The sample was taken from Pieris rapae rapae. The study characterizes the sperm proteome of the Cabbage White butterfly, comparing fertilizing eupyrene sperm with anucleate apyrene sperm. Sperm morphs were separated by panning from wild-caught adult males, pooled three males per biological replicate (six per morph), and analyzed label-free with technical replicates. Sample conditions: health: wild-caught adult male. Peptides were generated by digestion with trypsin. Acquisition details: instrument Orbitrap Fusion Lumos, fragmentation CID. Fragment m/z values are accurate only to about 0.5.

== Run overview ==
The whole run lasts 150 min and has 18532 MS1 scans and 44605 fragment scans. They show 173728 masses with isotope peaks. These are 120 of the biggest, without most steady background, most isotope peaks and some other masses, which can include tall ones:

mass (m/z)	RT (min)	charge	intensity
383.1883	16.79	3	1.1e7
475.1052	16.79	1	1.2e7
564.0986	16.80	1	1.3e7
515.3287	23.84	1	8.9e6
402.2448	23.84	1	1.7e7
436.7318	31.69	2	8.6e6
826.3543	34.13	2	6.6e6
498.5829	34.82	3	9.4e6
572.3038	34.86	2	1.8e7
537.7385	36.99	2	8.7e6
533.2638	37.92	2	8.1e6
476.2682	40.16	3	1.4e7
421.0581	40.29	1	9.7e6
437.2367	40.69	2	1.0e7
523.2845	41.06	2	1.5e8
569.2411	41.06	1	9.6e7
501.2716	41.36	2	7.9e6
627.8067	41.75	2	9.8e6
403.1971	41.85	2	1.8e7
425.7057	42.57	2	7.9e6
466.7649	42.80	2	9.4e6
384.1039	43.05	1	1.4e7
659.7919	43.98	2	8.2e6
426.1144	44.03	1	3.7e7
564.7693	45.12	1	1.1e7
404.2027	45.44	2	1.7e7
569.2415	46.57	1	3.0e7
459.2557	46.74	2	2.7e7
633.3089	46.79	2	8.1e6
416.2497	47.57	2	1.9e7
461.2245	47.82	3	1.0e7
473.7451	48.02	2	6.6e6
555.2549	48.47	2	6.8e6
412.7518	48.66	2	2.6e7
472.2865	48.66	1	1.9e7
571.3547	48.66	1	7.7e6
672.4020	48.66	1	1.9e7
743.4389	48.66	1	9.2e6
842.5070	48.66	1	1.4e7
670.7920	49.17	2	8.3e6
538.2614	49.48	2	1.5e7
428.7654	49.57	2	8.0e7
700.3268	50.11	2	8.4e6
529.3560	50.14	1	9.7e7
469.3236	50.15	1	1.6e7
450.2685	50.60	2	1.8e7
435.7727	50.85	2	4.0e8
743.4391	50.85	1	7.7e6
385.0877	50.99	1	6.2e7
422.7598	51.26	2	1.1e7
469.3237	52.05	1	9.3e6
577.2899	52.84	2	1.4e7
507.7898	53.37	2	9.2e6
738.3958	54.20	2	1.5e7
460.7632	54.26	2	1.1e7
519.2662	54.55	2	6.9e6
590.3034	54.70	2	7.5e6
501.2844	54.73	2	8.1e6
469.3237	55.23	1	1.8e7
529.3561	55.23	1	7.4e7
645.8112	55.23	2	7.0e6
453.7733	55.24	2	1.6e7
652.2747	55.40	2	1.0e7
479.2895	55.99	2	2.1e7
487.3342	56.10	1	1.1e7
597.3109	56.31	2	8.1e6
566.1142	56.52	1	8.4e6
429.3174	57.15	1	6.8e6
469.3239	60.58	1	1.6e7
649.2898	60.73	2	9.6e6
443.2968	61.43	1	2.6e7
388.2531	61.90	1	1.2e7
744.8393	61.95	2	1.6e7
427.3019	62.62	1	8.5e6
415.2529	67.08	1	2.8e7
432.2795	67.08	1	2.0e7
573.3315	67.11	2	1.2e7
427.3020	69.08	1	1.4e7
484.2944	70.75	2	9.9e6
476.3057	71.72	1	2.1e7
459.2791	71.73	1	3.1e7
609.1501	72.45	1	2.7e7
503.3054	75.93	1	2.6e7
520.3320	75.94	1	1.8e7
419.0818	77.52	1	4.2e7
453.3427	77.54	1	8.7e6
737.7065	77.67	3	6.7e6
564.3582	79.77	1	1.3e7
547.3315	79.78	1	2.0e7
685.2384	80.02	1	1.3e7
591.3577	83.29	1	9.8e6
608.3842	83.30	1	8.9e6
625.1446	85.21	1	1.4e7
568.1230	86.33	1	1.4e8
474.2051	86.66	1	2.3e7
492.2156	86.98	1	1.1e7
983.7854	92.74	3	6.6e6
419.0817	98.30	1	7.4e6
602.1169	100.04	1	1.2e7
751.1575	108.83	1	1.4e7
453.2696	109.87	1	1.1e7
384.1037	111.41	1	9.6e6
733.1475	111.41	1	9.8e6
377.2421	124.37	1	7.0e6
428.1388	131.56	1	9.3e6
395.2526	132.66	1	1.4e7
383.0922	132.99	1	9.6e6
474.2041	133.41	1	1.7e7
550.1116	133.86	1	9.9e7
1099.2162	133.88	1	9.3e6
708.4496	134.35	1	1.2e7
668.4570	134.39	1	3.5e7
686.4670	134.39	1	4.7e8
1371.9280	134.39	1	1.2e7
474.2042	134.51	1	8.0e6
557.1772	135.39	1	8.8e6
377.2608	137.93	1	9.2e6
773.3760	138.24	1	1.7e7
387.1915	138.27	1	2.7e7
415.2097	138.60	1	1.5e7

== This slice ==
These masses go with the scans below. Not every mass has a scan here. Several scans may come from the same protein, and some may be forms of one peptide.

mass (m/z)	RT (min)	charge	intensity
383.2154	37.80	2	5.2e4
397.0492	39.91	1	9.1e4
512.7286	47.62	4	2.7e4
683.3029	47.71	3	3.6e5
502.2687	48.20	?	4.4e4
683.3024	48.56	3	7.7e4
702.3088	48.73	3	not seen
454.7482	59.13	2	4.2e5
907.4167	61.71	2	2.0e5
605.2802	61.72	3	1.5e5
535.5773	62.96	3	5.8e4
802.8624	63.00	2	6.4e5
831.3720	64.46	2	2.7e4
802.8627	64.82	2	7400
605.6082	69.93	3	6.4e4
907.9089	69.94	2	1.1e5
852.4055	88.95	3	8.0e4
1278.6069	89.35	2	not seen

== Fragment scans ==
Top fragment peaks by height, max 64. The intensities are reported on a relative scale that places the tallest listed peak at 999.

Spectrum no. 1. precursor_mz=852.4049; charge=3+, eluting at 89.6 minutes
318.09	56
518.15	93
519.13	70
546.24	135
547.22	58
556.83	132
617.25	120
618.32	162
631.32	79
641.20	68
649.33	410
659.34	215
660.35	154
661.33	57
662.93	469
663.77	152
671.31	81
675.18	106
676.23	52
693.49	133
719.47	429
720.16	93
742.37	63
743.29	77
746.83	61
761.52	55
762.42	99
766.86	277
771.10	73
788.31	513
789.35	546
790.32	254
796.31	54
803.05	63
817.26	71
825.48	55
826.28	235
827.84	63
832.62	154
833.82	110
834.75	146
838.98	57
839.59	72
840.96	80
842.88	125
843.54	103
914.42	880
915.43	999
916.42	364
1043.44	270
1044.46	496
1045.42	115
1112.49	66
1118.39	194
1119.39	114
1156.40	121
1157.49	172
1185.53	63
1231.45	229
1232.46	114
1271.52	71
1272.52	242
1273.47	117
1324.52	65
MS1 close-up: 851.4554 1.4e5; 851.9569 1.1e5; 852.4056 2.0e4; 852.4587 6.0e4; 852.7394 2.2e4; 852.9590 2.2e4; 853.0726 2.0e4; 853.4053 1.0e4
Rank 1: TGC[+57.0215]GGEPSC[+57.0215]LVLPDPLC[+57.0215]APSQLAR (0.90)
Source protein: Uncharacterized protein (PIBRA_LOCUS7639, A0A9P0TM39, Pieris brassicae)
Fragment ions: {"y6": 671.31, "y7": 742.37, "y10": 1112.49, "y10^2": 556.83, "y12": 1324.52, "y12^2": 662.93, "y13^2": 719.47, "y15^2": 825.48, "b7": 659.34, "b11": 1118.39, "b12": 1231.45, "b15^2": 771.10, "b7-H2O": 641.20, "b11 13C": 1119.39, "b12 13C": 1232.46}

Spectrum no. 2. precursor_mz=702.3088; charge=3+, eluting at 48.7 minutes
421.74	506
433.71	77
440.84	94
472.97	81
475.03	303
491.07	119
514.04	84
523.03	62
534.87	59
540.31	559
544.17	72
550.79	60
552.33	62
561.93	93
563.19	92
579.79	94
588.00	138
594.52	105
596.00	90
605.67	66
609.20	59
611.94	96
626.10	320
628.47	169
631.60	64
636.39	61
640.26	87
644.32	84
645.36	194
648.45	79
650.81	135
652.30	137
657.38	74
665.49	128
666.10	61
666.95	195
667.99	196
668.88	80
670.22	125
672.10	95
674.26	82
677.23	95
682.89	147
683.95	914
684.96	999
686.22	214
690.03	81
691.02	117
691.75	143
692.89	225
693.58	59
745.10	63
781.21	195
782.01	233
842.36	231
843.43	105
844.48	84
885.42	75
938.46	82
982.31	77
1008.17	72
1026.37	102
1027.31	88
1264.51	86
Rank 1: [+57.0215]-DGPGC[+57.0215]PKPC[+57.0215]PPPC[+57.0215]PPC[+57.0215]VR (0.35); else another sequence or form (0.65)
Source protein: Uncharacterized protein (PIBRA_LOCUS7639, A0A9P0TM39, Pieris brassicae), if the peptide is right
Fragment ions: {"y5": 628.47, "y7": 885.42, "y8": 982.31, "y9^2": 540.31, "y16^2": 938.46, "y16^3": 626.10, "b5": 544.17, "b8^2": 433.71, "b9": 1026.37, "b9^2": 514.04}

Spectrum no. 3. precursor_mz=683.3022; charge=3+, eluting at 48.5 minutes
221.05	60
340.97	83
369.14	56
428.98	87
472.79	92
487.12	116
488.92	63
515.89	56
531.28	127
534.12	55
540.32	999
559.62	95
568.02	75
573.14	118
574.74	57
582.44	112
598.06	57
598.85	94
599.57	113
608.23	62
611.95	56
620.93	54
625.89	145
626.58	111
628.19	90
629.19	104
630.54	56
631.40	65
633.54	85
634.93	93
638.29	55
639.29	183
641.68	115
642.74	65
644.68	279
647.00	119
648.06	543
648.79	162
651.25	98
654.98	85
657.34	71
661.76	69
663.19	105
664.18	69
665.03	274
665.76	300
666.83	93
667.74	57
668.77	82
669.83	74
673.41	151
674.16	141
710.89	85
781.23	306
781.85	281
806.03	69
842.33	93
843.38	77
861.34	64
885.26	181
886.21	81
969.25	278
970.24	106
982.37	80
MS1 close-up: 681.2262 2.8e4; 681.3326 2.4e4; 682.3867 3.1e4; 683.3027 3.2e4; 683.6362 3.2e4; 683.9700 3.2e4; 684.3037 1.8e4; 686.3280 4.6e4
Rank 1: DGPGC[+57.0215]PKPC[+57.0215]PPPC[+57.0215]PPC[+57.0215]VR (0.99)
Source protein: Uncharacterized protein (PIBRA_LOCUS7639, A0A9P0TM39, Pieris brassicae)
Fragment ions: {"y4": 531.28, "y5": 628.19, "y7": 885.26, "y8": 982.37, "y9^2": 540.32, "y11^2": 668.77, "y13^2": 781.23, "y14^2": 861.34, "y14^3": 574.74, "b5": 487.12, "b9": 969.25, "b11^2": 582.44, "b13^2": 710.89, "y7 13C": 886.21, "b9 13C": 970.24}

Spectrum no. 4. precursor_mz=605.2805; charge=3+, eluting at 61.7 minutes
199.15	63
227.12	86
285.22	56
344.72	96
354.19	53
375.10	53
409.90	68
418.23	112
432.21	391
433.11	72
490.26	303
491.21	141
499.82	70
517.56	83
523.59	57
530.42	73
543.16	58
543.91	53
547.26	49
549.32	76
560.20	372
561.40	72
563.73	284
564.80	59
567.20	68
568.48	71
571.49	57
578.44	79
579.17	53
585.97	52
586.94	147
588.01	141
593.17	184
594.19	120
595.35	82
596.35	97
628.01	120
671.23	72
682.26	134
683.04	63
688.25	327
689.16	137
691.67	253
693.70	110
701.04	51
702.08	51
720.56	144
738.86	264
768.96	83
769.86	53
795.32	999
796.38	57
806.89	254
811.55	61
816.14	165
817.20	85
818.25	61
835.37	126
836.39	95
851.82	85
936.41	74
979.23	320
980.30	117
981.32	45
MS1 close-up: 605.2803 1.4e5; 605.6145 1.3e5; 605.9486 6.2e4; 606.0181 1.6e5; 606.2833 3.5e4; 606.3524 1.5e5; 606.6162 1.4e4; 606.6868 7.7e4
Rank 1: NGLQDC[+57.0215]QYFQQGSIR (0.99)
Source protein: Uncharacterized protein (PIBRA_LOCUS7639, A0A9P0TM39, Pieris brassicae)
Fragment ions: {"y3": 375.10, "y4": 432.21, "y5": 560.20, "y7": 835.37, "y7^2": 418.23, "y8^2": 499.82, "b3": 285.22, "b7": 816.14, "b8": 979.23, "b8^2": 490.26, "b10^2": 628.01, "b11^2": 691.67, "b12^2": 720.56, "y5-NH3": 543.16, "y6^2 or b6^2": 344.72, "y9^2 or b9^2": 563.73, "y6 or b6": 688.25, "y4 13C": 433.11, "b7 13C": 817.20, "b8 13C": 980.30}

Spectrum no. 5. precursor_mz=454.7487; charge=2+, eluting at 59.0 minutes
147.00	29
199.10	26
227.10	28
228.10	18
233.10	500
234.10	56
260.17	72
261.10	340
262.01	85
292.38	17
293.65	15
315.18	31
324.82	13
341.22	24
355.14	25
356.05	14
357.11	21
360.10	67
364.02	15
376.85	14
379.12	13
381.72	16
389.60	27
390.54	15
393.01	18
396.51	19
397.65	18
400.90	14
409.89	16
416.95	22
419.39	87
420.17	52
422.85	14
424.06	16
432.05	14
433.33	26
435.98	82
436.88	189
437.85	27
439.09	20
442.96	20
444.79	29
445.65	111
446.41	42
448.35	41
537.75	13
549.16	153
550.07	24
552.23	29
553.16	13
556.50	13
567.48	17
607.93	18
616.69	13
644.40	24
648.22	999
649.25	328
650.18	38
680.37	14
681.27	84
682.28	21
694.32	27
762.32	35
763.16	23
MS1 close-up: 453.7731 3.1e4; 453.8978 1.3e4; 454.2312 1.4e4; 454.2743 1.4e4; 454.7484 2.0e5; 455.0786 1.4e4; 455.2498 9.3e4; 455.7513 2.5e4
Rank 1: FIVC[+57.0215]ELK (0.70); else another sequence or form (0.30)
Source protein: Uncharacterized protein (PIBRA_LOCUS7639, A0A9P0TM39, Pieris brassicae), if the peptide is right
Fragment ions: {"y1": 147.00, "y2": 260.17, "y4": 549.16, "y5": 648.22, "b2": 261.10, "b3": 360.10, "b6": 762.32, "a2": 233.10, "parent-H2O^2": 445.65, "y4 13C": 550.07}

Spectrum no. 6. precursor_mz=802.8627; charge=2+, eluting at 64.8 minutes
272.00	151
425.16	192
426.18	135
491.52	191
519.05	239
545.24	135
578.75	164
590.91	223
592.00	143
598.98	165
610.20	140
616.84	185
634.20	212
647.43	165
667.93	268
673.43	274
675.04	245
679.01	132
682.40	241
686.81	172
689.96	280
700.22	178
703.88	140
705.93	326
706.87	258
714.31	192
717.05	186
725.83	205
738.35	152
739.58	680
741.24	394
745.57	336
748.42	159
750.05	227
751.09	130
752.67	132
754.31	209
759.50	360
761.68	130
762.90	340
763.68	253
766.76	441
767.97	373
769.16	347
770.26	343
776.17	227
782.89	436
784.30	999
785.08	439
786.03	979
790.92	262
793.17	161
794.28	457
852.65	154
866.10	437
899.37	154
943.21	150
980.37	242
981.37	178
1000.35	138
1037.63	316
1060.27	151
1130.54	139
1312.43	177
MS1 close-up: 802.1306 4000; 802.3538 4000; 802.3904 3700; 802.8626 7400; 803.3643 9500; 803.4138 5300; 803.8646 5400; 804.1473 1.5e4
Rank 1: YEDC[+57.0215]GPPLQC[+57.0215]LPR (0.95)
Source protein: Uncharacterized protein (PIBRA_LOCUS7639, A0A9P0TM39, Pieris brassicae)
Fragment ions: {"y2": 272.00, "y4": 545.24, "y5": 673.43, "y8": 980.37, "y9": 1037.63, "y11": 1312.43, "b9": 1060.27, "parent-H2O^2": 794.28, "y8 13C": 981.37}

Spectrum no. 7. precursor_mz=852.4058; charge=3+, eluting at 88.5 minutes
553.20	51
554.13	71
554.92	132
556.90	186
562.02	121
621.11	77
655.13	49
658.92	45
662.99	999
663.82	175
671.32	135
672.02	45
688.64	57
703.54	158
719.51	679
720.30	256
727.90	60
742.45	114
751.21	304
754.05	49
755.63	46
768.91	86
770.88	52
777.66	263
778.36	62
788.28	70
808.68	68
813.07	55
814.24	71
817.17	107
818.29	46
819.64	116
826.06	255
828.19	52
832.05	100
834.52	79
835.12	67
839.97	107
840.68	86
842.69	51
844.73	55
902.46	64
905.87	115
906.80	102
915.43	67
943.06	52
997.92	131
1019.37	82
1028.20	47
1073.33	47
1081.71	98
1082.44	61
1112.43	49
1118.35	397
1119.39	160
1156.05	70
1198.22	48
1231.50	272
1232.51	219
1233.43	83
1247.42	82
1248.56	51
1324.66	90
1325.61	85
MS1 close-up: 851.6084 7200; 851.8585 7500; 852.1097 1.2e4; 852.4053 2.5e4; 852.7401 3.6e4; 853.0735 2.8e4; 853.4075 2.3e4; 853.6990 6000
The same precursor as scan 1. Recurring here: scan 1's b15^2, y6, y7, y10, y10^2, y12, y12^2 and y13^2.
Rank 1: TGC[+57.0215]GGEPSC[+57.0215]LVLPDPLC[+57.0215]APSQLAR (0.90)
Source protein: Uncharacterized protein (PIBRA_LOCUS7639, A0A9P0TM39, Pieris brassicae)
Fragment ions: {"y6": 671.32, "y7": 742.45, "y8": 902.46, "y10": 1112.43, "y10^2": 556.90, "y12": 1324.66, "y12^2": 662.99, "y13^2": 719.51, "y14^2": 768.91, "y16^2": 905.87, "y18^2": 997.92, "b6": 562.02, "b10": 1019.37, "b11": 1118.35, "b12": 1231.50, "b15^2": 770.88, "b18^2": 943.06, "y20-H2O^2": 1081.71, "b11 13C": 1119.39, "b12 13C": 1232.51, "y12 13C": 1325.61}

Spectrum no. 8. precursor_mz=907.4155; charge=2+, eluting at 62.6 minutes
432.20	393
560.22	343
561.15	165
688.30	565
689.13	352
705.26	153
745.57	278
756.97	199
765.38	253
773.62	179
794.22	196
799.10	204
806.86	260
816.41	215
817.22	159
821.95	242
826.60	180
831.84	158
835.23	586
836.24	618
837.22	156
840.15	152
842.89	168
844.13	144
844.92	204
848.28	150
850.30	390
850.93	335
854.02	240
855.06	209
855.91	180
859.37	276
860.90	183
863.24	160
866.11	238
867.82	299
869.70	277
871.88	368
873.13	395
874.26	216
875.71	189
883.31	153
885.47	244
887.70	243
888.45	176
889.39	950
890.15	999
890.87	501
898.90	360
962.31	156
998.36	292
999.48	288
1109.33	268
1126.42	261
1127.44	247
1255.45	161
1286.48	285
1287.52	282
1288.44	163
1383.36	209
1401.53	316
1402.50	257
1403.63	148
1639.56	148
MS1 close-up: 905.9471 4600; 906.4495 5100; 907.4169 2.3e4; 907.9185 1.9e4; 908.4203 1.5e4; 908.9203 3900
Same neutral mass as scan 4, in a different charge state. The peaks in common include that scan's y4, y5 and y7.
Rank 1: NGLQDC[+57.0215]QYFQQGSIR (0.99)
Source protein: Uncharacterized protein (PIBRA_LOCUS7639, A0A9P0TM39, Pieris brassicae)
Fragment ions: {"y4": 432.20, "y5": 560.22, "y6": 688.30, "y7": 835.23, "y8": 998.36, "y10": 1286.48, "y11": 1401.53, "y12^2": 765.38, "y13^2": 821.95, "y14^2": 850.30, "b14": 1639.56, "b8-NH3": 962.31, "b9-NH3": 1109.33, "b9 or y9": 1126.42, "y5 13C": 561.15, "y10 13C": 1287.52, "y11 13C": 1402.50}

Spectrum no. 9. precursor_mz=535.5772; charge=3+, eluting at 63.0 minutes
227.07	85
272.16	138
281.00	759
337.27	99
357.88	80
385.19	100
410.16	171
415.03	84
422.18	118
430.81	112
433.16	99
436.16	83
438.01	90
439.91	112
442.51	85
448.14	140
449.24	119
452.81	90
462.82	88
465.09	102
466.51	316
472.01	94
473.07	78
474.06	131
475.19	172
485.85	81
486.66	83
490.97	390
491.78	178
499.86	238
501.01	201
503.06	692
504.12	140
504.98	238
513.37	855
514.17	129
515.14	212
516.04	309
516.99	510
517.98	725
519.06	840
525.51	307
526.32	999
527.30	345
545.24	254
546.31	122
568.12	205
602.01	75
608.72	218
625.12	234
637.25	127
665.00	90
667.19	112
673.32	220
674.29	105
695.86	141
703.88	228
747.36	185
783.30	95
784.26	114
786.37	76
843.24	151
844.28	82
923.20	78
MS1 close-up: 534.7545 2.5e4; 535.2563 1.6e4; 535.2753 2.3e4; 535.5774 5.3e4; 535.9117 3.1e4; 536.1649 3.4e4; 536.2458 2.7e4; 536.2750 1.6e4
Same neutral mass as scan 6, at another charge, but 2 min earlier. Shared peaks include scan 6's y2, y4 and y5.
Rank 1: YEDC[+57.0215]GPPLQC[+57.0215]LPR (0.99)
Source protein: Uncharacterized protein (PIBRA_LOCUS7639, A0A9P0TM39, Pieris brassicae)
Fragment ions: {"y2": 272.16, "y3": 385.19, "y4": 545.24, "y5": 673.32, "y5^2": 337.27, "y6": 786.37, "y7^2": 442.51, "y8^2": 490.97, "y9^2": 519.06, "b4": 568.12, "b5": 625.12, "b7^2": 410.16, "b8^2": 466.51, "b11^2": 667.19, "b10-H2O^2": 602.01, "y4 13C": 546.31, "y5 13C": 674.29}

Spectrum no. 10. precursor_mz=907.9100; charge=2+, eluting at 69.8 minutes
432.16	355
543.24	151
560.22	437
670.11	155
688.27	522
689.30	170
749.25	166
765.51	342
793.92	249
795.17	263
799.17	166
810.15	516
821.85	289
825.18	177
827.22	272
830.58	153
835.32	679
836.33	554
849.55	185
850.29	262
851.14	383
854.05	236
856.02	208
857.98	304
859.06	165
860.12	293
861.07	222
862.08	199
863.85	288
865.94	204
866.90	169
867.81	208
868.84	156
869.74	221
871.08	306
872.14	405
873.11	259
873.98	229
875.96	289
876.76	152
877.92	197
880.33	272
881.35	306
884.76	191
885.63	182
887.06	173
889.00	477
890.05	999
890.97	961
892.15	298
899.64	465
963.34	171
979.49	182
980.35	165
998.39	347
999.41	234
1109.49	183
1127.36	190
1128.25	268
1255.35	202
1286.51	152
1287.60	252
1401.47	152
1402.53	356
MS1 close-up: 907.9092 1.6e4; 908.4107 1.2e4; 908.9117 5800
Relative to scan 4, this peptide measures about 0.99 Da heavier. The peaks in common include that scan's y4, y5 and y7.
Rank 1: N[+0.9840]GLQDC[+57.0215]QYFQQGSIR (0.95)
Source protein: Uncharacterized protein (PIBRA_LOCUS7639, A0A9P0TM39, Pieris brassicae)
Fragment ions: {"y4": 432.16, "y5": 560.22, "y6": 688.27, "y7": 835.32, "y8": 998.39, "y10": 1286.51, "y11": 1401.47, "y12^2": 765.51, "y13^2": 821.85, "y14^2": 850.29, "b9": 1127.36, "b10": 1255.35, "y5-NH3": 543.24, "b7-H2O": 799.17, "b8-NH3": 963.34, "parent-NH3^2": 899.64, "y8 13C": 999.41}

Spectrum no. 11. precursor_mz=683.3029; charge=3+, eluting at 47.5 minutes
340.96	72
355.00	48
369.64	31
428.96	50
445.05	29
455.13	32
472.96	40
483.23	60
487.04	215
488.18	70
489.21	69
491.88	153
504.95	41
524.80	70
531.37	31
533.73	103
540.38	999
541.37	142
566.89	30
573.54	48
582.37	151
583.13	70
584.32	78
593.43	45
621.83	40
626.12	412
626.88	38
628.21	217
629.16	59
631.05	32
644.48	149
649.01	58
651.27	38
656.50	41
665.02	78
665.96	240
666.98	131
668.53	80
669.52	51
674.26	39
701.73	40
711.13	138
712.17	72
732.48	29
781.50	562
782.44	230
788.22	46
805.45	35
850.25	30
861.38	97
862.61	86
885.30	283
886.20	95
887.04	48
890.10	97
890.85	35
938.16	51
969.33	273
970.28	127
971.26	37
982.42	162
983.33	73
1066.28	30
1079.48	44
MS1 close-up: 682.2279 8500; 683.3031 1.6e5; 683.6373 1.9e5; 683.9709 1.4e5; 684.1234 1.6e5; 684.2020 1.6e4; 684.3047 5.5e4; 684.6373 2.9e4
Same precursor as scan 3. Recurring here: scan 3's b11^2, b13^2, y5, y7, y8, y9^2, y13^2 and y14^2.
Rank 1: DGPGC[+57.0215]PKPC[+57.0215]PPPC[+57.0215]PPC[+57.0215]VR (0.99)
Source protein: Uncharacterized protein (PIBRA_LOCUS7639, A0A9P0TM39, Pieris brassicae)
Fragment ions: {"y5": 628.21, "y6": 788.22, "y7": 885.30, "y8": 982.42, "y8^2": 491.88, "y9": 1079.48, "y9^2": 540.38, "y13^2": 781.50, "y14^2": 861.38, "y15^2": 890.10, "y16^3": 626.12, "b5": 487.04, "b9": 969.33, "b10": 1066.28, "b10^2": 533.73, "b11^2": 582.37, "b13^2": 711.13, "b5 13C": 488.18, "y5 13C": 629.16, "y7 13C": 886.20, "b9 13C": 970.28, "y8 13C": 983.33}

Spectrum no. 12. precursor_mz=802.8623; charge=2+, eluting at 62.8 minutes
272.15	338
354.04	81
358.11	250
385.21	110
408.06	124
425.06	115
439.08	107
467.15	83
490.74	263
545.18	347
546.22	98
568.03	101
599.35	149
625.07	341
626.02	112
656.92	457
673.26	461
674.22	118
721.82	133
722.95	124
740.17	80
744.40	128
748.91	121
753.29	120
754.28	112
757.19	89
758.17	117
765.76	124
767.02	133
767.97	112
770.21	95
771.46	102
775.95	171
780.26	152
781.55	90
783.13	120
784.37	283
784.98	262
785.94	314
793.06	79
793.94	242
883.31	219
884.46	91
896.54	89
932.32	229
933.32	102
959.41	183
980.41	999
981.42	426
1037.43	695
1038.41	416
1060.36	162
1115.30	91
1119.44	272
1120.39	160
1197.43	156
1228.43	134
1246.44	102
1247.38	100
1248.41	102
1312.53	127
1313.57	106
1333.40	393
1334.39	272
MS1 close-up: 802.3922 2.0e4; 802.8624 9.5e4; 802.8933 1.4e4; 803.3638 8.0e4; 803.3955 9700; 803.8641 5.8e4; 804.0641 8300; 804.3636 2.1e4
The same neutral mass as scan 9, in a different charge state and at about the same time. Recurring here: scan 9's b4, b5, y2, y3, y4, y5 and y8^2.
Rank 1: YEDC[+57.0215]GPPLQC[+57.0215]LPR (0.99)
Source protein: Uncharacterized protein (PIBRA_LOCUS7639, A0A9P0TM39, Pieris brassicae)
Fragment ions: {"y2": 272.15, "y3": 385.21, "y4": 545.18, "y5": 673.26, "y7": 883.31, "y8": 980.41, "y8^2": 490.74, "y9": 1037.43, "y10": 1197.43, "y10^2": 599.35, "y11": 1312.53, "y11^2": 656.92, "b3": 408.06, "b4": 568.03, "b5": 625.07, "b8": 932.32, "b9": 1060.36, "b11": 1333.40, "parent-H2O^2": 793.94, "y4 13C": 546.22, "b5 13C": 626.02, "y5 13C": 674.22, "y7 13C": 884.46, "b8 13C": 933.32, "y8 13C": 981.42, "y9 13C": 1038.41, "y11 13C": 1313.57, "b11 13C": 1334.39}

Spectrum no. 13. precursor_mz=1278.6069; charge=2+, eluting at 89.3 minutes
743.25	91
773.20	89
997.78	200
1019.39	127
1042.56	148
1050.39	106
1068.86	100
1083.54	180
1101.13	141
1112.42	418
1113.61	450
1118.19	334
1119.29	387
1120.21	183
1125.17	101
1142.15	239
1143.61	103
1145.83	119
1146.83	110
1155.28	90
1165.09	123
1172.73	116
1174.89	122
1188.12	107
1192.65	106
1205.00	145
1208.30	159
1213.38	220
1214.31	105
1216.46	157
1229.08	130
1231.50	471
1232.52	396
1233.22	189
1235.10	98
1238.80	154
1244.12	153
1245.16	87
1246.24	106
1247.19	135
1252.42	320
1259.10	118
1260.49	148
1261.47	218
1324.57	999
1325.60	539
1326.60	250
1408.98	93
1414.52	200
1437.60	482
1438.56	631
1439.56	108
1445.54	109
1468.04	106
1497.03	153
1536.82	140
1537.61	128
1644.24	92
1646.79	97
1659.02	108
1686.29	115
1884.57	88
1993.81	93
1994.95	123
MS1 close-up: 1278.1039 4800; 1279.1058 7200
Rank 1: TGC[+57.0215]GGEPSC[+57.0215]LVLPDPLC[+57.0215]APSQLAR selected as M+1 (0.90)
Source protein: Uncharacterized protein (PIBRA_LOCUS7639, A0A9P0TM39, Pieris brassicae)
Fragment ions: {"y10": 1112.42, "y12": 1324.57, "y13": 1437.60, "y14": 1536.82, "y18": 1993.81, "y21^2": 1119.29, "b10": 1019.39, "b11": 1118.19, "b12": 1231.50, "b18": 1884.57, "b12-H2O": 1213.38, "b12-H2O 13C": 1214.31, "b12 13C": 1232.52, "y12 13C": 1325.60, "y18 13C": 1994.95}

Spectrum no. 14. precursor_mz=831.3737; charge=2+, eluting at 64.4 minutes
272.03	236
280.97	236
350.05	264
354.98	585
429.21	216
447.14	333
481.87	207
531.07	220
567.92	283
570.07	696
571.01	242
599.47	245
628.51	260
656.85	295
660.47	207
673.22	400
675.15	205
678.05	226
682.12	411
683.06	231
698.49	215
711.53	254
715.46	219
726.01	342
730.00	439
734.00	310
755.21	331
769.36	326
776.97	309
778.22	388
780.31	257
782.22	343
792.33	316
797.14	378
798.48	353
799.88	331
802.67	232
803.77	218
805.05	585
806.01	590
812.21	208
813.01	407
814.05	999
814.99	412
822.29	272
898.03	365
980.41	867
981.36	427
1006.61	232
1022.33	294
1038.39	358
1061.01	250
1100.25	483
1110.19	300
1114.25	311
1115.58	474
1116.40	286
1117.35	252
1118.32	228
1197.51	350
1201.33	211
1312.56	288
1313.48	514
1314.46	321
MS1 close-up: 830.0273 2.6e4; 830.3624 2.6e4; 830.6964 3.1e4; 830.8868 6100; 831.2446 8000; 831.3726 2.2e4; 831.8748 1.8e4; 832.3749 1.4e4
Against scan 6, this peptide measures about 57.02 Da heavier. Shared peaks include that scan's y2, y5, y8 and y11.
Rank 1: [+57.0215]-YEDC[+57.0215]GPPLQC[+57.0215]LPR (0.60); else another sequence or form (0.40)
Source protein: Uncharacterized protein (PIBRA_LOCUS7639, A0A9P0TM39, Pieris brassicae), if the peptide is right
Fragment ions: {"y2": 272.03, "y5": 673.22, "y8": 980.41, "y10": 1197.51, "y10^2": 599.47, "y11": 1312.56, "y11^2": 656.85, "b2": 350.05, "b5": 682.12, "b3-H2O": 447.14, "parent-H2O^2": 822.29, "b5 13C": 683.06, "y8 13C": 981.36}

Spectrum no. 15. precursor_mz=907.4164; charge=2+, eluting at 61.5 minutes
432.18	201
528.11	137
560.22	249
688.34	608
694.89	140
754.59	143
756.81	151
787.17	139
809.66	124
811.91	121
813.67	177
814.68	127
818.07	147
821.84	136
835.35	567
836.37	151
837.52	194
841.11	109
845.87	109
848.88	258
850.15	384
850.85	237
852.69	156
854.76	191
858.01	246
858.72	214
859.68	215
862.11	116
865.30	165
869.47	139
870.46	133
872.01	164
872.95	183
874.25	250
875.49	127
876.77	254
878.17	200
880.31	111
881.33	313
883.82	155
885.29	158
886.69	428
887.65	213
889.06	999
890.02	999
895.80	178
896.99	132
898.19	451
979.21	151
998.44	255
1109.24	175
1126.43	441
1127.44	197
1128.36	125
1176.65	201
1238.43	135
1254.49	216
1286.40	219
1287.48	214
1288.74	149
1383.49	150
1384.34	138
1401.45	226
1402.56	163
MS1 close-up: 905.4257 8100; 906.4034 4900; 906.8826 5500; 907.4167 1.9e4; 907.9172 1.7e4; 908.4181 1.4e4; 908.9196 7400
Same neutral mass as scan 4, in a different charge state and at about the same time. Recurring here: scan 4's b8, y4, y5 and y7.
Rank 1: NGLQDC[+57.0215]QYFQQGSIR (0.99)
Source protein: Uncharacterized protein (PIBRA_LOCUS7639, A0A9P0TM39, Pieris brassicae)
Fragment ions: {"y4": 432.18, "y5": 560.22, "y6": 688.34, "y7": 835.35, "y8": 998.44, "y10": 1286.40, "y11": 1401.45, "y13^2": 821.84, "y14^2": 850.15, "b5": 528.11, "b8": 979.21, "b10": 1254.49, "y9 or b9": 1126.43, "parent-H2O^2": 898.19, "y7 13C": 836.37, "y10 13C": 1287.48, "y11 13C": 1402.56}

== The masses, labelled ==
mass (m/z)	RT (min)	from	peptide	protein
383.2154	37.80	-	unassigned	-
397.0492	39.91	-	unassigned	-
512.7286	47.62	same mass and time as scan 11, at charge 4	DGPGC[+57.0215]PKPC[+57.0215]PPPC[+57.0215]PPC[+57.0215]VR	Uncharacterized protein (A0A9P0TM39)
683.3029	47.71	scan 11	DGPGC[+57.0215]PKPC[+57.0215]PPPC[+57.0215]PPC[+57.0215]VR	Uncharacterized protein (A0A9P0TM39)
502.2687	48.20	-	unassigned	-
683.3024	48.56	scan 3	DGPGC[+57.0215]PKPC[+57.0215]PPPC[+57.0215]PPC[+57.0215]VR	Uncharacterized protein (A0A9P0TM39)
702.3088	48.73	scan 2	[+57.0215]-DGPGC[+57.0215]PKPC[+57.0215]PPPC[+57.0215]PPC[+57.0215]VR (only a guess)	Uncharacterized protein (A0A9P0TM39), if the peptide is right
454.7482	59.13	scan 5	FIVC[+57.0215]ELK (uncertain)	Uncharacterized protein (A0A9P0TM39), if the peptide is right
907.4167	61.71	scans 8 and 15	NGLQDC[+57.0215]QYFQQGSIR	Uncharacterized protein (A0A9P0TM39)
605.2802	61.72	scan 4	NGLQDC[+57.0215]QYFQQGSIR	Uncharacterized protein (A0A9P0TM39)
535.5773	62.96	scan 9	YEDC[+57.0215]GPPLQC[+57.0215]LPR	Uncharacterized protein (A0A9P0TM39)
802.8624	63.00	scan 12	YEDC[+57.0215]GPPLQC[+57.0215]LPR	Uncharacterized protein (A0A9P0TM39)
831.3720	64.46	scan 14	[+57.0215]-YEDC[+57.0215]GPPLQC[+57.0215]LPR (uncertain)	Uncharacterized protein (A0A9P0TM39), if the peptide is right
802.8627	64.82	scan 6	YEDC[+57.0215]GPPLQC[+57.0215]LPR	Uncharacterized protein (A0A9P0TM39)
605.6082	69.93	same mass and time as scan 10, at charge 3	N[+0.9840]GLQDC[+57.0215]QYFQQGSIR	Uncharacterized protein (A0A9P0TM39)
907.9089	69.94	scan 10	N[+0.9840]GLQDC[+57.0215]QYFQQGSIR	Uncharacterized protein (A0A9P0TM39)
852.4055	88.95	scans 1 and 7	TGC[+57.0215]GGEPSC[+57.0215]LVLPDPLC[+57.0215]APSQLAR	Uncharacterized protein (A0A9P0TM39)
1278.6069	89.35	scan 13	TGC[+57.0215]GGEPSC[+57.0215]LVLPDPLC[+57.0215]APSQLAR selected as M+1	Uncharacterized protein (A0A9P0TM39)

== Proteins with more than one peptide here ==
- Scans 1, 3, 4, 6, 7, 8, 9, 10, 11, 12, 13 and 15: 4 peptides of Uncharacterized protein (PIBRA_LOCUS7639, A0A9P0TM39, Pieris brassicae). These scans cover residues 42-54, 60-74, 79-96 and 161-184 of its 384 residues. Scans 2, 5 and 14 may belong here too.